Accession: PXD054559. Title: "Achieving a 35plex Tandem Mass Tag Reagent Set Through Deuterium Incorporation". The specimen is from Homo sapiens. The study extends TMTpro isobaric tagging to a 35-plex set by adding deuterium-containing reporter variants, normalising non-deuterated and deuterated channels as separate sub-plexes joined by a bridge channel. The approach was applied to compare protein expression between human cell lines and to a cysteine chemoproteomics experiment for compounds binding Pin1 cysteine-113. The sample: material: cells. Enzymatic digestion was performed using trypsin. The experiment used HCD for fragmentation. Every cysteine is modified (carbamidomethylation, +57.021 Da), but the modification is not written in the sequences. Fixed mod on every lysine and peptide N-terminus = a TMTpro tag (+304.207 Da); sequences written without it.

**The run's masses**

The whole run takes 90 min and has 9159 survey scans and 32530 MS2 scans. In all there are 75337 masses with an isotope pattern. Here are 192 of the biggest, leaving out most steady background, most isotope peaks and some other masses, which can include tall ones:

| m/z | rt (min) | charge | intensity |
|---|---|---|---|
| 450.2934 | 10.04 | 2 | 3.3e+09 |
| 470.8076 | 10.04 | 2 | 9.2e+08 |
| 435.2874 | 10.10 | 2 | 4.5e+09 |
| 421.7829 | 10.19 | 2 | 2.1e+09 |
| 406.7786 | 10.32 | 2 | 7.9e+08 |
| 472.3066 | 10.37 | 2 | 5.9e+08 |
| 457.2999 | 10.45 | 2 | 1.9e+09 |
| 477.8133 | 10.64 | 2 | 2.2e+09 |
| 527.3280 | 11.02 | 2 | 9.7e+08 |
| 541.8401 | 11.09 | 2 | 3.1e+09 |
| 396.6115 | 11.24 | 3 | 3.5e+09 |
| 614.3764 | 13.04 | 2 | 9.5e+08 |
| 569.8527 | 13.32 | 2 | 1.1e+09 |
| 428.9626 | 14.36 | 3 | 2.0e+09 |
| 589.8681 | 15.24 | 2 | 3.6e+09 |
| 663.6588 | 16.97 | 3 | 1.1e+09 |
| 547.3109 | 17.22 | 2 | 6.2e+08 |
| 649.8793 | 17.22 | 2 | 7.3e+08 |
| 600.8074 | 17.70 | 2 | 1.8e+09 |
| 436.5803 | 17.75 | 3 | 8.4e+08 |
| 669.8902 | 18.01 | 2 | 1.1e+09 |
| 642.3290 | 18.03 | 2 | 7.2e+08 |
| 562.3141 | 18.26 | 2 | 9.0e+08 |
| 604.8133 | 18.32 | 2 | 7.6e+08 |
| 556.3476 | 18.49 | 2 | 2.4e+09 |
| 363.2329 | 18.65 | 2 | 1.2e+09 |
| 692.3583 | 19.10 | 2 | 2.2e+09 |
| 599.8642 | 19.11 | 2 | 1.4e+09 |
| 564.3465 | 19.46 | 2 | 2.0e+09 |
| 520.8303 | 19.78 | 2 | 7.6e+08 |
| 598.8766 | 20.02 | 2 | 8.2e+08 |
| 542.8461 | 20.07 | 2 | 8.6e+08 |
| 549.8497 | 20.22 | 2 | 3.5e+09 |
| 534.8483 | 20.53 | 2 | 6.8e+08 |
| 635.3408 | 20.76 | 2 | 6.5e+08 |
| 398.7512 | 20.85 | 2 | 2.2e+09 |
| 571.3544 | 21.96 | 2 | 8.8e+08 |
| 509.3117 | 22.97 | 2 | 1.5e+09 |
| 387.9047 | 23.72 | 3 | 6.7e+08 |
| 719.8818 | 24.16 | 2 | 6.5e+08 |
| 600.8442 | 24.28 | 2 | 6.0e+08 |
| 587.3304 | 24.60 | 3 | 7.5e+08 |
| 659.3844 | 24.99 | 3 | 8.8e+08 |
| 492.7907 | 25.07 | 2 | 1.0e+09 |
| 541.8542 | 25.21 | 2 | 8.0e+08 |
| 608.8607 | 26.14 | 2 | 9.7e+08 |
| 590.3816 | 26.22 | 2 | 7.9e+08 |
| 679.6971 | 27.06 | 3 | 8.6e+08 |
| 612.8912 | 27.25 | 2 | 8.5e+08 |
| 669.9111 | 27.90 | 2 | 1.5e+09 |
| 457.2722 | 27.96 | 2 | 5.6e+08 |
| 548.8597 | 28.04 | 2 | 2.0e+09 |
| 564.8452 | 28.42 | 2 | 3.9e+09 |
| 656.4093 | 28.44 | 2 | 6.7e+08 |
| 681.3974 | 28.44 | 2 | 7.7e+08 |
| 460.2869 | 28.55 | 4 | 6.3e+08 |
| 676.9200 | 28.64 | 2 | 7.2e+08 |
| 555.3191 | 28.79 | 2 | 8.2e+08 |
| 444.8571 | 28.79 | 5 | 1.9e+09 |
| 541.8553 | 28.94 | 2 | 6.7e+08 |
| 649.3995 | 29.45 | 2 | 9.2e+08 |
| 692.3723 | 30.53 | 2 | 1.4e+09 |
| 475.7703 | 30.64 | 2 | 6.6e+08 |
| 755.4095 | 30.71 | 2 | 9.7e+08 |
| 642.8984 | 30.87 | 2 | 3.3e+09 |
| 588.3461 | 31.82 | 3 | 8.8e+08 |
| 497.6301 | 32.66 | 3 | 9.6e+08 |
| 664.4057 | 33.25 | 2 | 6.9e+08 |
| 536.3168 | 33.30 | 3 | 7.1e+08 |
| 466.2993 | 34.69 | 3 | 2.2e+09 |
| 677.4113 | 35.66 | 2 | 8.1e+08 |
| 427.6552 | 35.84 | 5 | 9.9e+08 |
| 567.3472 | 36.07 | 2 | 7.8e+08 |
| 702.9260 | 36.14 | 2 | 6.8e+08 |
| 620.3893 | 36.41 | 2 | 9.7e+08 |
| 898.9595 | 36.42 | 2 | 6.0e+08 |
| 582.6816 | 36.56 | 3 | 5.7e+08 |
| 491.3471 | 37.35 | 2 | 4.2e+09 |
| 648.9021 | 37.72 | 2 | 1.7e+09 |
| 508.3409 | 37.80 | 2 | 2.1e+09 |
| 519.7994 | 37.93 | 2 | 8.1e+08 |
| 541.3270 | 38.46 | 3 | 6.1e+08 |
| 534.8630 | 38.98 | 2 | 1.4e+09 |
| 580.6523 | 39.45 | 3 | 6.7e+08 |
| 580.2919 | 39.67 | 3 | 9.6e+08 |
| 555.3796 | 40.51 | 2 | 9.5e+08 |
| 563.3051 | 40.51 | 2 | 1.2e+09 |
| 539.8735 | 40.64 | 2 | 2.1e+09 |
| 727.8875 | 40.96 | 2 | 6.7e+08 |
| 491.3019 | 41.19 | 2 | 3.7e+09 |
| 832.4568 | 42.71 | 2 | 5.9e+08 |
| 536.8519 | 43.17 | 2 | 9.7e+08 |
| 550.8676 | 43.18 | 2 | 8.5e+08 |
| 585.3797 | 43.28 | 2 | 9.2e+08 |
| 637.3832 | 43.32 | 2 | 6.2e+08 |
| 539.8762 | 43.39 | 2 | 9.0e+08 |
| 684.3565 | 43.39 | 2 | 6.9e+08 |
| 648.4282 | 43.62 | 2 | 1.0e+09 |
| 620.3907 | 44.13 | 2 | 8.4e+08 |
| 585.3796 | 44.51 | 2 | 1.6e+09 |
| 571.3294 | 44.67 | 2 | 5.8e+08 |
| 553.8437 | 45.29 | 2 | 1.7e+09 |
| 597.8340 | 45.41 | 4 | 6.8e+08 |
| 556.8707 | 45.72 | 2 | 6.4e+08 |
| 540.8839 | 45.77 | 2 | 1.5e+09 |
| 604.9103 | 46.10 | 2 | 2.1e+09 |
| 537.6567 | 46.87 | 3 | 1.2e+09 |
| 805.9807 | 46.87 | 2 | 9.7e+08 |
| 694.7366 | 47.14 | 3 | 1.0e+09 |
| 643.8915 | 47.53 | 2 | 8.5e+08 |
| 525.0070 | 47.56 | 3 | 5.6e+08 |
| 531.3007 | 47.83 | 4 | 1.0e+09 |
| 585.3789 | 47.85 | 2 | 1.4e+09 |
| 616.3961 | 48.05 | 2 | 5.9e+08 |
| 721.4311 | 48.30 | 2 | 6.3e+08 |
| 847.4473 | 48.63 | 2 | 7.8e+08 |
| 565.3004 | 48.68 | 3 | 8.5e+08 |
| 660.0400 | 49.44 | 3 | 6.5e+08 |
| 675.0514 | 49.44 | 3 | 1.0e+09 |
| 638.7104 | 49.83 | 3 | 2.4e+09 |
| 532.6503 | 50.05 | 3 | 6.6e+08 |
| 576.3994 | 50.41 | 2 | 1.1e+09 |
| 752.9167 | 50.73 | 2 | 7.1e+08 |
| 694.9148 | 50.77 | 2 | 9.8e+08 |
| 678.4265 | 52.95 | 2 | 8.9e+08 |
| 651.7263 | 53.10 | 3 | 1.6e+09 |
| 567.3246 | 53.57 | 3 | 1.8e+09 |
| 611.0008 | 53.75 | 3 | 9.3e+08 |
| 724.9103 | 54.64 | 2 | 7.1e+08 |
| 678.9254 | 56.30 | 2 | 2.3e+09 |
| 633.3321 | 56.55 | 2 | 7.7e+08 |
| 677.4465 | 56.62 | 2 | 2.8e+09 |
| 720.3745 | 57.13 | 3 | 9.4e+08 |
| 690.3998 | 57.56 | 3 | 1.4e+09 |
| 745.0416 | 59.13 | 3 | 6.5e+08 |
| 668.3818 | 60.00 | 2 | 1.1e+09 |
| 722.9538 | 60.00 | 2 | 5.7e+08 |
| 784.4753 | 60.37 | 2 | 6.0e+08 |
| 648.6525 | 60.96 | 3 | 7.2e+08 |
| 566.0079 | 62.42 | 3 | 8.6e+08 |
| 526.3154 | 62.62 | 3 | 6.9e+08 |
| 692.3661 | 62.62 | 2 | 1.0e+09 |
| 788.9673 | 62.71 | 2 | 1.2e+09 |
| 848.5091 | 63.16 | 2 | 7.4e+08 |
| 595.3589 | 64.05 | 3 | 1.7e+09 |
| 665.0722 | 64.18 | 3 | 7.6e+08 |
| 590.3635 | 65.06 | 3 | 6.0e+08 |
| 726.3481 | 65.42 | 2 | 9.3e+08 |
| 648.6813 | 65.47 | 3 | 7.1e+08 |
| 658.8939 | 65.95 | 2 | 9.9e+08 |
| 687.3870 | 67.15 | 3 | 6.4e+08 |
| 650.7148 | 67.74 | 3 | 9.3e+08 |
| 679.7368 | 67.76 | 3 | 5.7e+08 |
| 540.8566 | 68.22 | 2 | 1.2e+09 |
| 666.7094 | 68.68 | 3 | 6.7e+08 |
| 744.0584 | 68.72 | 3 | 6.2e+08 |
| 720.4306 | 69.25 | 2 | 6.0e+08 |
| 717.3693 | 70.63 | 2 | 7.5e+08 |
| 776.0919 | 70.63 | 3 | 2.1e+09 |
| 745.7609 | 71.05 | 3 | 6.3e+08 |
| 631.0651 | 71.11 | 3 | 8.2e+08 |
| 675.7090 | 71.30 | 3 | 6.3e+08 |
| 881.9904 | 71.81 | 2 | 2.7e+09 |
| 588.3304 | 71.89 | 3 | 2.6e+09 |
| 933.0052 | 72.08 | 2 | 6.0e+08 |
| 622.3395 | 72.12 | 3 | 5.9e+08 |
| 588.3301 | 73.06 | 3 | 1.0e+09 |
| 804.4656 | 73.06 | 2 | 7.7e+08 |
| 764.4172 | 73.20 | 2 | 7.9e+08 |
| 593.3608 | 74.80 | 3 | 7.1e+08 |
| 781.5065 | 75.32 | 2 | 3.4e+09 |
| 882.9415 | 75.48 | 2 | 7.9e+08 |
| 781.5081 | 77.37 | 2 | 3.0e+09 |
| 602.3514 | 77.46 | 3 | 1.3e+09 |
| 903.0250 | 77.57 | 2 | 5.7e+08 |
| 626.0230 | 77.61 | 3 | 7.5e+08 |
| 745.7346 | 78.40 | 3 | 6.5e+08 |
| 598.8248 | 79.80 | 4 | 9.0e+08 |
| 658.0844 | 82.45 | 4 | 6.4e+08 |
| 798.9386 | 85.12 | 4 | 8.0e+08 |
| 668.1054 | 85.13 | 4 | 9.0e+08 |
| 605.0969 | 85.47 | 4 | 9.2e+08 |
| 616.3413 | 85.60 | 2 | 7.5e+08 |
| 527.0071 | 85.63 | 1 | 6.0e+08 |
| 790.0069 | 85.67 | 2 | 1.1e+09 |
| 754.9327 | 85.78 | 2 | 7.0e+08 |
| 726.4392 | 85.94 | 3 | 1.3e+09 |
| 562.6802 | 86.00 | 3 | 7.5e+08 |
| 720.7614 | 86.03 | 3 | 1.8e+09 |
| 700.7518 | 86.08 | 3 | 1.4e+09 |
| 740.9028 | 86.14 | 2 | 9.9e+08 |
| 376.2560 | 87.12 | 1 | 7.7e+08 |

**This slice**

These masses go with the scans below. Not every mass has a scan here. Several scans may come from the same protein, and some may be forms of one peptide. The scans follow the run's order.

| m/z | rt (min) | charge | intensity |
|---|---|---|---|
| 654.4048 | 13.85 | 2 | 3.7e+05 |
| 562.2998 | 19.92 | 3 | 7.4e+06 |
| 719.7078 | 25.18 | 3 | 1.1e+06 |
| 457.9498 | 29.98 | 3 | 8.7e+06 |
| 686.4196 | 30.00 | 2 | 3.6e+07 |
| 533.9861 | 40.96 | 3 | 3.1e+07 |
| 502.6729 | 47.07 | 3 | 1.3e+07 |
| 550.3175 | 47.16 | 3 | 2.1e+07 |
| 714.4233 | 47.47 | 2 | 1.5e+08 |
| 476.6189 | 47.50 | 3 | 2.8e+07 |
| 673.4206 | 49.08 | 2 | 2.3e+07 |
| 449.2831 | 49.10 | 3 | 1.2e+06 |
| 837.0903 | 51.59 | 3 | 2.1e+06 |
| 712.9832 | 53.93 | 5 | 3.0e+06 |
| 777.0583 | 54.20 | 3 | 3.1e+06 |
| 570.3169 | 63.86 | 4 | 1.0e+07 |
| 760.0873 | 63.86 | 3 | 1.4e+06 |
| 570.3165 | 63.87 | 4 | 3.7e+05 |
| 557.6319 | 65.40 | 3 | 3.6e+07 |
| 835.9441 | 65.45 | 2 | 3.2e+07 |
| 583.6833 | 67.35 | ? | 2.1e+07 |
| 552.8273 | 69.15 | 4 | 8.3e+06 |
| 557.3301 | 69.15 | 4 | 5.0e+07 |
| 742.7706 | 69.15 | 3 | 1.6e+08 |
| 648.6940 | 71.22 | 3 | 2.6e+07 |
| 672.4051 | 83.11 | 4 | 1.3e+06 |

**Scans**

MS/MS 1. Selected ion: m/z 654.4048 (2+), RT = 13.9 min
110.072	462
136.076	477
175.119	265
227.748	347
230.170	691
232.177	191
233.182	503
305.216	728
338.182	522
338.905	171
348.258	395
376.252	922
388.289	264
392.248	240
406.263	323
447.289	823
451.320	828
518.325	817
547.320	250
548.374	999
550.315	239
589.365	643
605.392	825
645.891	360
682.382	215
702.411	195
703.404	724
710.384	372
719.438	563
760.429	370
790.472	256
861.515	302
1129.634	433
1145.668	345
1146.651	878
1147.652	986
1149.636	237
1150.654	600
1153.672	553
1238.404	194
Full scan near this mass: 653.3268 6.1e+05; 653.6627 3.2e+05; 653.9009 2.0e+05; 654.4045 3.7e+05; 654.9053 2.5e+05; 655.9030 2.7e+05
Peak assignments:
m/z 305.216: intact tag
m/z 348.258: a1
m/z 376.252: b1
m/z 447.289: b2
m/z 451.320: y1
m/z 518.325: b3
m/z 548.374: y2
m/z 589.365: b4
m/z 605.392: y3
m/z 645.891: precursor-NH3++
m/z 702.411: y4-NH3
m/z 703.404: b5
m/z 719.438: y4
m/z 760.429: b6
m/z 790.472: y5
m/z 861.515: y6
Shortlist:
1. AAAANGPK, 90%
Protein: Membrane-associated guanylate kinase, WW and PDZ domain-containing protein 1 (MAGI1, Q96QZ7)

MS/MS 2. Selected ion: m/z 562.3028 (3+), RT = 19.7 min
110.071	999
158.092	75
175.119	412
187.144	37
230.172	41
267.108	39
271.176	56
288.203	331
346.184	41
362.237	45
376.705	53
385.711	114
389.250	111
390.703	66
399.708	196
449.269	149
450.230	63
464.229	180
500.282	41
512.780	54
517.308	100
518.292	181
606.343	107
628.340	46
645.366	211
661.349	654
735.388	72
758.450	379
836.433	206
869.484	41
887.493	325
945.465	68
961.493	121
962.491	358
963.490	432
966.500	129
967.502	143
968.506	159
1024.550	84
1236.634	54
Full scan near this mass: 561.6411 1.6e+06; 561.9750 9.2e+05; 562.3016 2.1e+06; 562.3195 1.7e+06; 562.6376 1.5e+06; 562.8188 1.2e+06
Peak assignments:
m/z 110.071: immonium H
m/z 158.092: y1-NH3
m/z 175.119: y1
m/z 267.108: internal HE
m/z 271.176: y2-NH3
m/z 288.203: y2
m/z 362.237: b1
m/z 389.250: y3
m/z 390.703: b5-H2O++
m/z 399.708: b5++
m/z 449.269: b2
m/z 464.229: b6++
m/z 500.282: y4-NH3
m/z 512.780: y8++
m/z 517.308: y4
m/z 628.340: y5-NH3
m/z 645.366: y5
m/z 661.349: b4
m/z 758.450: y6
m/z 869.484: y7-H2O
m/z 887.493: y7
m/z 1024.550: y8
m/z 1236.634: y10
Shortlist:
1. GSPDHELQQTIR, 99%
Protein: Membrane-associated guanylate kinase, WW and PDZ domain-containing protein 1 (MAGI1, Q96QZ7)

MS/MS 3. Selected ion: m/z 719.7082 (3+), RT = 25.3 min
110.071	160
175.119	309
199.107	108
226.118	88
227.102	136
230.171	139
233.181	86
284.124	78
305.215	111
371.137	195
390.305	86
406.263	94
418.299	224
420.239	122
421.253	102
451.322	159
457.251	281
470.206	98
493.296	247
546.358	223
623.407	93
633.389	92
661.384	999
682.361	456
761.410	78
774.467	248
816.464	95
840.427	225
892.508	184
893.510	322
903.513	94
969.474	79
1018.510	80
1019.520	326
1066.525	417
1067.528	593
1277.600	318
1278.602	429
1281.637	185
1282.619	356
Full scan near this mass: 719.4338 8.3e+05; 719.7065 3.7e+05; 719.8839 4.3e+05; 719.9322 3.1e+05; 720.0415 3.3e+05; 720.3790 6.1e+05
Peak assignments:
m/z 175.119: y1
m/z 226.118: internal PAG
m/z 284.124: internal PEG
m/z 305.215: intact tag
m/z 406.263: b1
m/z 457.251: y5
m/z 493.296: b2
m/z 633.389: a4
m/z 661.384: b4
m/z 682.361: y7
m/z 774.467: b5
m/z 840.427: y9
m/z 903.513: b6
m/z 969.474: y10
m/z 1066.525: y11
Shortlist:
1. TSPAIESTPEGTPQPAGGR, 99%
Protein: Inositol polyphosphate multikinase (IPMK, Q8NFU5)

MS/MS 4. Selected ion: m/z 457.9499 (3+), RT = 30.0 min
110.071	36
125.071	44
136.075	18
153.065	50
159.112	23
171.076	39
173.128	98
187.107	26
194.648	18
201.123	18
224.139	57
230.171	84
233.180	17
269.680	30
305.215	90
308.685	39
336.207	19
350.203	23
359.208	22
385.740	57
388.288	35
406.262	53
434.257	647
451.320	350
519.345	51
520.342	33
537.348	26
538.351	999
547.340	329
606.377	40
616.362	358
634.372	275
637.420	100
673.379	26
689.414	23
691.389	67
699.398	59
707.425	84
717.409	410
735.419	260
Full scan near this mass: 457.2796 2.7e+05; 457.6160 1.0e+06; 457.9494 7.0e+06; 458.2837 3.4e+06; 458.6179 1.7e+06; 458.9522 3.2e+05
Peak assignments:
m/z 159.112: internal VS-CO
m/z 173.128: internal LS-CO
m/z 187.107: internal VS
m/z 201.123: internal LS
m/z 269.680: y2++
m/z 305.215: intact tag
m/z 406.262: a1
m/z 434.257: b1
m/z 451.320: y1
m/z 519.345: a2
m/z 520.342: y2-H2O
m/z 538.351: y2
m/z 547.340: b2
m/z 606.377: a3
m/z 616.362: b3-H2O
m/z 634.372: b3
m/z 637.420: y3
m/z 707.425: a4
m/z 717.409: b4-H2O
m/z 735.419: b4
Shortlist:
1. ELSTVSK, 99%
Protein: A-kinase anchor protein 1, mitochondrial (AKAP1, Q92667)

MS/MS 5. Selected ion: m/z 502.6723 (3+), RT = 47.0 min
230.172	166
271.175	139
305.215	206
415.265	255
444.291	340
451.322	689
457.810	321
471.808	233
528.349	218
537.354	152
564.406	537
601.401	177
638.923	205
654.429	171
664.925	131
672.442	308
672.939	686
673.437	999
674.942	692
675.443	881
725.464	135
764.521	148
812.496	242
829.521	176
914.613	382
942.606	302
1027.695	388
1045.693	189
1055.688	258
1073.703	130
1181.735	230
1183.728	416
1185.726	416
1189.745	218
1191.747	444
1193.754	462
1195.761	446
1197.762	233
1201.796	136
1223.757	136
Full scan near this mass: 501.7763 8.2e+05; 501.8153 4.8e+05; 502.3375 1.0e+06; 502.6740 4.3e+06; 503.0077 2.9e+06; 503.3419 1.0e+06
Peak assignments:
m/z 271.175: b2-NH3++
m/z 305.215: intact tag
m/z 415.265: b5++
m/z 451.322: y1
m/z 471.808: b6++
m/z 528.349: b7++
m/z 564.406: y2
m/z 654.429: b3-NH3
m/z 725.464: b4-NH3
m/z 764.521: y4
m/z 812.496: b5-NH3
m/z 829.521: b5
m/z 914.613: a6
m/z 942.606: b6
m/z 1027.695: a7
m/z 1045.693: y7
m/z 1055.688: b7
Shortlist:
1. RPLASIIK, 99%
Protein: Engulfment and cell motility protein 2 (ELMO2, Q96JJ3)

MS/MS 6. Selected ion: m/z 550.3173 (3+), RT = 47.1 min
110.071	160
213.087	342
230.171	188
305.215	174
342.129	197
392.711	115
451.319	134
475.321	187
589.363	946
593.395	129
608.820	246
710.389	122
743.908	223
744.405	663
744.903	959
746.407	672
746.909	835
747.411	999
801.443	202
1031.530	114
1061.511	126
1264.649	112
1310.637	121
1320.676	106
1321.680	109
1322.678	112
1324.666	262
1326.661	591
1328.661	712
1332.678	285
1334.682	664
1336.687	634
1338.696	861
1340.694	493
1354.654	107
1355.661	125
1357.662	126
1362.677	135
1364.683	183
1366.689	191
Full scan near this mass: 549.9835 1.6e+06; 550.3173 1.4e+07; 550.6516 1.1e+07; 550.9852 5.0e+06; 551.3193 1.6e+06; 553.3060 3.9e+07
Peak assignments:
m/z 305.215: intact tag
m/z 451.319: y1
m/z 593.395: y3
m/z 744.405: y4
m/z 1031.530: y7
Shortlist:
1. SLLSAEEAAK + a sodium ion in place of a proton (+21.982 Da) (site open), 40%
Protein: Staphylococcal nuclease domain-containing protein 1 (SND1, Q7KZF4), if the peptide is right

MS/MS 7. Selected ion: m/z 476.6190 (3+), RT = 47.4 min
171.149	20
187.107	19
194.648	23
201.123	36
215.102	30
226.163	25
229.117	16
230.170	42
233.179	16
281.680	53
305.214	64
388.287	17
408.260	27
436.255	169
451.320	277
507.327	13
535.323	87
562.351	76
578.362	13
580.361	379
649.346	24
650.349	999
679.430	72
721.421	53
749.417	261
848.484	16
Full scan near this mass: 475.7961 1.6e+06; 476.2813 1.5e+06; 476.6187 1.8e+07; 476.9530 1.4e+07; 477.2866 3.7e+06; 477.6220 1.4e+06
Peak assignments:
m/z 187.107: internal VD-CO
m/z 201.123: internal VE-CO
m/z 215.102: internal VD
m/z 226.163: y1++
m/z 229.117: internal VE
m/z 281.680: y2-H2O++
m/z 305.214: intact tag
m/z 408.260: a1
m/z 436.255: b1
m/z 451.320: y1
m/z 507.327: a2
m/z 535.323: b2
m/z 562.351: y2-H2O
m/z 580.361: y2
m/z 650.349: b3
m/z 679.430: y3
m/z 721.421: a4
m/z 749.417: b4
m/z 848.484: b5
Shortlist:
1. MVDVVEK, 99%
Protein: DNA replication licensing factor MCM7 (MCM7, P33993)

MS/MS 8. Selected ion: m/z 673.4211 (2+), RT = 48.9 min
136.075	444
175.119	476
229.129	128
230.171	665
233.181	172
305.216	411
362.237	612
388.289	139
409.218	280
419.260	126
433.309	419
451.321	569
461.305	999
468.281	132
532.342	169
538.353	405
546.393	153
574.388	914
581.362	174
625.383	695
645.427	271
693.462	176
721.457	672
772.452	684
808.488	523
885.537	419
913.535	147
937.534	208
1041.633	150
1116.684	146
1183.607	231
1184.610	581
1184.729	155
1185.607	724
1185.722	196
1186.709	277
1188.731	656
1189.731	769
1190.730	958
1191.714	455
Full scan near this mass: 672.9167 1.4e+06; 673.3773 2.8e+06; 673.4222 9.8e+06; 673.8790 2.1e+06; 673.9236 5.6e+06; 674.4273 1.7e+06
Peak assignments:
m/z 305.216: intact tag
m/z 362.237: b1
m/z 433.309: a2
m/z 451.321: y1
m/z 461.305: b2
m/z 538.353: y2
m/z 546.393: a3
m/z 574.388: b3
m/z 625.383: y3
m/z 693.462: a4
m/z 721.457: b4
m/z 772.452: y4
m/z 808.488: b5
m/z 885.537: y5
Shortlist:
1. GVLFSSK, 99%
Protein: A-kinase anchor protein 1, mitochondrial (AKAP1, Q92667)

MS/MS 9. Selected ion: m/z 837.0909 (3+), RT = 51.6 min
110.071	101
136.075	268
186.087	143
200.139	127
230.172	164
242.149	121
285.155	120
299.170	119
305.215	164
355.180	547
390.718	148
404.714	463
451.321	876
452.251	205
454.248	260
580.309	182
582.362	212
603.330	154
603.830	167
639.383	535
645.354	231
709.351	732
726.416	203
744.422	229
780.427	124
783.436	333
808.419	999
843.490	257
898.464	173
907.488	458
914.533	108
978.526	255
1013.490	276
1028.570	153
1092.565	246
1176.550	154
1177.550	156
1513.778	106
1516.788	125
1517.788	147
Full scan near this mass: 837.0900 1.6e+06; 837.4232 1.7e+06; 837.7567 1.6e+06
Peak assignments:
m/z 136.075: immonium Y
m/z 186.087: internal AN
m/z 242.149: internal LQ
m/z 285.155: internal VAN
m/z 299.170: internal ANL
m/z 305.215: intact tag
m/z 451.321: y1
m/z 452.251: b1
m/z 580.309: b2
m/z 582.362: y2
m/z 639.383: y3
m/z 645.354: b3-CH4SO
m/z 709.351: b3
m/z 726.416: y4
m/z 744.422: b4-CH4SO
m/z 780.427: a4
m/z 783.436: y5
m/z 808.419: b4
m/z 843.490: b5-CH4SO
m/z 898.464: y6
m/z 907.488: b5
m/z 914.533: b6-CH4SO
m/z 978.526: b6
m/z 1013.490: y7
m/z 1028.570: b7-CH4SO
m/z 1092.565: b7
m/z 1176.550: y8
m/z 1177.550: y8 13C
Shortlist:
1. M(+15.99)QEVVANLQYDDGSGMK, 99%
Protein: DNA damage-binding protein 1 (DDB1, Q16531)

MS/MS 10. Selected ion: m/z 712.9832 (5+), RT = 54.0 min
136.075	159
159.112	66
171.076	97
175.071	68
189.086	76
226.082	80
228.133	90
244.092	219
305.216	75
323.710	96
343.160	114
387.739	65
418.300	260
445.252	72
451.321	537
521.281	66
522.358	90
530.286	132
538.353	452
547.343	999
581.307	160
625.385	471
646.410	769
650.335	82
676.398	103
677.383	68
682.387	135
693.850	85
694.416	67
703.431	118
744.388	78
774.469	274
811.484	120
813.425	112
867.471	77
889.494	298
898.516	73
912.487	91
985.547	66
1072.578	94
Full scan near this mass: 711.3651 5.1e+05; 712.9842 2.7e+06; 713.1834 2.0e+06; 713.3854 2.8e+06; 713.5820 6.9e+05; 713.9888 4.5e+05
Peak assignments:
m/z 171.076: internal TS-H2O
m/z 175.071: internal SS
m/z 189.086: internal TS
m/z 228.133: internal VQ
m/z 244.092: internal QD
m/z 305.216: intact tag
m/z 343.160: internal VQD
m/z 418.300: b1
m/z 451.321: y1
m/z 538.353: y2
m/z 547.343: b2
m/z 625.385: y3
m/z 646.410: b3
m/z 774.469: b4
m/z 811.484: y5
m/z 867.471: b14++
m/z 889.494: b5
m/z 898.516: y6
m/z 985.547: y7
m/z 1072.578: y8
Shortlist:
1. IEVQDTSGGTTALRPSASTQALSSSVSSSK, 90%
Protein: DNA damage-binding protein 1 (DDB1, Q16531)

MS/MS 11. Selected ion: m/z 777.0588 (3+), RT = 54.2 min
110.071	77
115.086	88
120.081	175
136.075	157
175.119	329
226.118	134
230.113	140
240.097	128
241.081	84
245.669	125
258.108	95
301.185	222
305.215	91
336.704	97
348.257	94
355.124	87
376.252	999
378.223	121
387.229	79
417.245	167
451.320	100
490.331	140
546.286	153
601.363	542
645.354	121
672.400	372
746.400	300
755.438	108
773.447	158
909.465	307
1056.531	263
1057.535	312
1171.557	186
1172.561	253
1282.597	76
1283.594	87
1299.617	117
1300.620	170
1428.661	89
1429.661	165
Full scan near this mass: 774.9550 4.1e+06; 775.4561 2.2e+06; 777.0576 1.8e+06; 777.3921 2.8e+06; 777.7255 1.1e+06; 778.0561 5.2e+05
Peak assignments:
m/z 120.081: immonium F
m/z 136.075: immonium Y
m/z 175.119: y1
m/z 226.118: internal PQ
m/z 230.113: internal TQ
m/z 240.097: internal QE-H2O
m/z 258.108: internal QE
m/z 305.215: intact tag
m/z 348.257: a1
m/z 376.252: b1
m/z 417.245: y3
m/z 546.286: y4
m/z 601.363: b3
m/z 645.354: y5
m/z 672.400: b4
m/z 746.400: y6
m/z 755.438: b5-H2O
m/z 773.447: b5
m/z 909.465: y7
m/z 1056.531: y8
m/z 1057.535: y8 13C
m/z 1171.557: y9
m/z 1172.561: y9 13C
m/z 1282.597: y10-NH3
m/z 1283.594: y10-NH3 13C
m/z 1299.617: y10
m/z 1300.620: y10 13C
m/z 1428.661: y11
Shortlist:
1. APQATQEQDFYTVELER, 99%
Protein: Membrane-associated guanylate kinase, WW and PDZ domain-containing protein 1 (MAGI1, Q96QZ7)

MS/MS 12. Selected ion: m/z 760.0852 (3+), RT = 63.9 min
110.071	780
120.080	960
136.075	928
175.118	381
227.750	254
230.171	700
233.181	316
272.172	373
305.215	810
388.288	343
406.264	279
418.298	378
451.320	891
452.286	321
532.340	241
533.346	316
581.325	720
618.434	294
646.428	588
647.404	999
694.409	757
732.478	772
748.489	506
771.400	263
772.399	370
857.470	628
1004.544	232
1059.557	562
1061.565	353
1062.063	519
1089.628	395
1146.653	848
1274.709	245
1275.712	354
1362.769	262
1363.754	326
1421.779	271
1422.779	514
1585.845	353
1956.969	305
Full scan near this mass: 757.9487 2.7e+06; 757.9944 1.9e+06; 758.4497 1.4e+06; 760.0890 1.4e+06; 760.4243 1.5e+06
Peak assignments:
m/z 120.080: immonium F
m/z 136.075: immonium Y
m/z 175.118: y1
m/z 272.172: y2
m/z 305.215: intact tag
m/z 452.286: b1
m/z 581.325: b2
m/z 694.409: b3
m/z 857.470: b4
m/z 1004.544: b5
m/z 1089.628: y7
m/z 1146.653: y8
m/z 1274.709: y9
m/z 1275.712: y9 13C
m/z 1421.779: y10
Shortlist:
1. FELYFQGPSSNKPR, 99%
Protein: DNA replication licensing factor MCM7 (MCM7, P33993)

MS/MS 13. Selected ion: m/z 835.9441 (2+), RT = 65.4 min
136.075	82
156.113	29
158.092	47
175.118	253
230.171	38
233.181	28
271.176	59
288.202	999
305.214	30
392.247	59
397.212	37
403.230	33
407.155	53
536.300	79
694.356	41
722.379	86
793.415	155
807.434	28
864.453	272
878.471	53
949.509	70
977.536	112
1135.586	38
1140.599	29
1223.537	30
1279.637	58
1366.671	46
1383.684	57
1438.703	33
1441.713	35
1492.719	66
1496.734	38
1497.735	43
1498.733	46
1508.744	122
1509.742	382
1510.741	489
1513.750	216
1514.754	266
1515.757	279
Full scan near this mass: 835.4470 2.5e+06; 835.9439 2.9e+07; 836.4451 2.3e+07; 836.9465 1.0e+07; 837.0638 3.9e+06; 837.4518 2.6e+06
Peak assignments:
m/z 136.075: immonium Y
m/z 158.092: y1-NH3
m/z 175.118: y1
m/z 271.176: y2-NH3
m/z 288.202: y2
m/z 305.214: intact tag
m/z 392.247: b1
m/z 403.230: y3
m/z 407.155: internal YQD
m/z 536.300: b3
m/z 694.356: y5
m/z 722.379: b4
m/z 793.415: b5
m/z 807.434: y6
m/z 864.453: b6
m/z 878.471: y7
m/z 949.509: y8
m/z 977.536: b7
m/z 1135.586: y9
m/z 1140.599: b8
m/z 1279.637: y11
m/z 1383.684: b10
Shortlist:
1. SGSWAAIYQDIR, 99%
Protein: Tyrosine-protein phosphatase non-receptor type 1 (PTPN1, P18031)

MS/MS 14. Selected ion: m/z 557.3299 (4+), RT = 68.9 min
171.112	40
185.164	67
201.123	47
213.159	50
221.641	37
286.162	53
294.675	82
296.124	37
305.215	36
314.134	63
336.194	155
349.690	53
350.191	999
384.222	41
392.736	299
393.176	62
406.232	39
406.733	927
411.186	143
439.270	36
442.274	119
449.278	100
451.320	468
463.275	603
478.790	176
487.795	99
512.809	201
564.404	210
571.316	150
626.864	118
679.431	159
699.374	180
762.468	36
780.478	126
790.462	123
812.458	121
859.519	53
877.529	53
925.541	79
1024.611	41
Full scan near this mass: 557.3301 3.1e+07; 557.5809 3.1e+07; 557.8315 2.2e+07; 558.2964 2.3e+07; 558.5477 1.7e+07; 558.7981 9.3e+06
Peak assignments:
m/z 185.164: internal LV-CO
m/z 213.159: internal LV
m/z 221.641: b1++
m/z 286.162: b2++
m/z 296.124: internal PTD-H2O
m/z 305.215: intact tag
m/z 314.134: internal PTD
m/z 350.191: b3++
m/z 406.733: b4++
m/z 411.186: internal DPPT
m/z 439.270: y5++
m/z 442.274: b1
m/z 451.320: y1
m/z 463.275: b5++
m/z 478.790: y6-H2O++
m/z 487.795: y6++
m/z 512.809: b6++
m/z 564.404: y2
m/z 571.316: b2
m/z 626.864: b8++
m/z 679.431: y3
m/z 699.374: b3
m/z 762.468: y4-H2O
m/z 780.478: y4
m/z 812.458: b4
m/z 859.519: y5-H2O
m/z 877.529: y5
m/z 925.541: b5
m/z 1024.611: b6
Shortlist:
1. HEQILVLDPPTDLK, 99%
Protein: Vesicle-associated membrane protein-associated protein A (VAPA, Q9P0L0)

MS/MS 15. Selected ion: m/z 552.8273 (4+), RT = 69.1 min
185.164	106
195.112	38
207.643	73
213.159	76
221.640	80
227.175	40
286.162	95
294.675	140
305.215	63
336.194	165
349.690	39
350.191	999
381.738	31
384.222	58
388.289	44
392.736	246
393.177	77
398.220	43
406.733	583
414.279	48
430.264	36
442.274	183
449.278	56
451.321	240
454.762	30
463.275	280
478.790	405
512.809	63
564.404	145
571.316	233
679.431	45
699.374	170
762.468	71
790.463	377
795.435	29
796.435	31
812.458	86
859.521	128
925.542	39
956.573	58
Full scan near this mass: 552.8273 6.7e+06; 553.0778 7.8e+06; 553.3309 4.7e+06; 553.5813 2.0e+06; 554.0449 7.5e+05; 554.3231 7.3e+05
Relative to scan 14, the neutral mass is about 18.01 Da lighter. Recurring here: scan 14's b4, b4++, b5, b5++, b6++, y1, y2 and y3. Shifted by that mass, divided by the ion's charge: scan 14's y4 to 762.468, y5 to 859.521, y5++ to 430.264, y6++ to 478.790.
Peak assignments:
m/z 185.164: internal LV-CO
m/z 195.112: internal PP
m/z 213.159: internal LV
m/z 221.640: b1++
m/z 227.175: internal IL
m/z 286.162: b2++
m/z 305.215: intact tag
m/z 350.191: b3++
m/z 381.738: y4++
m/z 393.177: internal DPPT(-18.01)
m/z 398.220: b4-NH3++
m/z 406.733: b4++
m/z 414.279: a1
m/z 430.264: y5++
m/z 442.274: b1
m/z 451.321: y1
m/z 454.762: b5-NH3++
m/z 463.275: b5++
m/z 478.790: y6++
m/z 512.809: b6++
m/z 564.404: y2
m/z 571.316: b2
m/z 679.431: y3
m/z 699.374: b3
m/z 762.468: y4
m/z 795.435: b4-NH3
m/z 812.458: b4
m/z 859.521: y5
m/z 925.542: b5
m/z 956.573: y6
Shortlist:
1. HEQILVLDPPT(-18.01)DLK, 85%
Protein: Vesicle-associated membrane protein-associated protein A (VAPA, Q9P0L0)

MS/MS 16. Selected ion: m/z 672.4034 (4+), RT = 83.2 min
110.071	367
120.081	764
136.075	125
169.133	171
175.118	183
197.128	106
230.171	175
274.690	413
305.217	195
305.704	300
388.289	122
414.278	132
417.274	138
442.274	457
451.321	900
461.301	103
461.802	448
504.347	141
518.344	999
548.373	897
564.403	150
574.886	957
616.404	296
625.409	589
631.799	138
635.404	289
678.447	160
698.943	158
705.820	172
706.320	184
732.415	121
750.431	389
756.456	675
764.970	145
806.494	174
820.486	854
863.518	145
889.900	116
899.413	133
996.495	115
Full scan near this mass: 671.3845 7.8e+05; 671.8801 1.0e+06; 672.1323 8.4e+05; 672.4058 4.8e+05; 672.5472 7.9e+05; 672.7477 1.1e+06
Peak assignments:
m/z 120.081: immonium F
m/z 274.690: y2++
m/z 451.321: y1
m/z 461.802: b4++
m/z 518.344: b5++
m/z 548.373: y2
m/z 574.886: b6++
m/z 616.404: b7-H2O++
m/z 625.409: b7++
m/z 635.404: y3
m/z 698.943: b8++
m/z 732.415: y4-H2O
m/z 750.431: y4
m/z 756.456: b9++
m/z 820.486: b10++
m/z 863.518: y5
Shortlist:
1. AGGKILTFDQLALDSPK, 99%
Protein: Large ribosomal subunit protein eL18 (RPL18, Q07020)

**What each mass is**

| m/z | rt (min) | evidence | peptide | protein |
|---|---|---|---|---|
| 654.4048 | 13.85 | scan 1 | AAAANGPK | MAGI1 |
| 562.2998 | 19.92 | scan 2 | GSPDHELQQTIR | MAGI1 |
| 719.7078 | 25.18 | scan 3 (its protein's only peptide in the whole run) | TSPAIESTPEGTPQPAGGR | IPMK (rests on one peptide) |
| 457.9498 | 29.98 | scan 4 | ELSTVSK | AKAP1 |
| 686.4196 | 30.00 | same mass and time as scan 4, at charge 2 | ELSTVSK | AKAP1 |
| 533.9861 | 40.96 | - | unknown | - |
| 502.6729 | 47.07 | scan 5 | RPLASIIK | ELMO2 |
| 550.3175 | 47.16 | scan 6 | SLLSAEEAAK + a sodium ion in place of a proton (+21.982 Da) (site open) (only a guess) | SND1, if the peptide is right |
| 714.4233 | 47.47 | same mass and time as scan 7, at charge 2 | MVDVVEK | MCM7 |
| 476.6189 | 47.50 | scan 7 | MVDVVEK | MCM7 |
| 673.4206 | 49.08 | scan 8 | GVLFSSK | AKAP1 |
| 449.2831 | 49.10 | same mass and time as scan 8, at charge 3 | GVLFSSK | AKAP1 |
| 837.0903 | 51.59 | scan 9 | M(+15.99)QEVVANLQYDDGSGMK | DDB1 |
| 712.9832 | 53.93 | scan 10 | IEVQDTSGGTTALRPSASTQALSSSVSSSK | DDB1 |
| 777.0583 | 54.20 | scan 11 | APQATQEQDFYTVELER | MAGI1 |
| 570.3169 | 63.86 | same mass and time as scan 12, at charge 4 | FELYFQGPSSNKPR | MCM7 |
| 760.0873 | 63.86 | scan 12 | FELYFQGPSSNKPR | MCM7 |
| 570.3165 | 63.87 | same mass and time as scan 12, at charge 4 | FELYFQGPSSNKPR | MCM7 |
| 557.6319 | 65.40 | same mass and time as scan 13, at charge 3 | SGSWAAIYQDIR | PTPN1 |
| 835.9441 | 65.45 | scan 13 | SGSWAAIYQDIR | PTPN1 |
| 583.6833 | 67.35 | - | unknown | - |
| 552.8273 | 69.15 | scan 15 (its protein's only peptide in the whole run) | HEQILVLDPPT(-18.01)DLK | VAPA (rests on one peptide) |
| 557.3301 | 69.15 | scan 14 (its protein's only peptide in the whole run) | HEQILVLDPPTDLK | VAPA (rests on one peptide) |
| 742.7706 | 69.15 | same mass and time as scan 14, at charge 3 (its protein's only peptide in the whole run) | HEQILVLDPPTDLK | VAPA (rests on one peptide) |
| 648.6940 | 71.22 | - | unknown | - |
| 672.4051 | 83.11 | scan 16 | AGGKILTFDQLALDSPK | RPL18 |

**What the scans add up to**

- Scans 1, 2 and 11: 3 peptides of Membrane-associated guanylate kinase, WW and PDZ domain-containing protein 1 (MAGI1, Q96QZ7). These scans cover residues 123-134, 1141-1157 and 1341-1348 of its 1491 residues.
- Scans 4 and 8: 2 peptides of A-kinase anchor protein 1, mitochondrial (AKAP1, Q92667). These scans cover residues 81-87 and 154-160 of its 903 residues.
- Scans 7 and 12: 2 peptides of DNA replication licensing factor MCM7 (MCM7, P33993). These scans cover residues 134-147 and 621-627 of its 719 residues.
- Scans 9 and 10: 2 peptides of DNA damage-binding protein 1 (DDB1, Q16531). These scans cover residues 740-769 and 1105-1121 of its 1140 residues.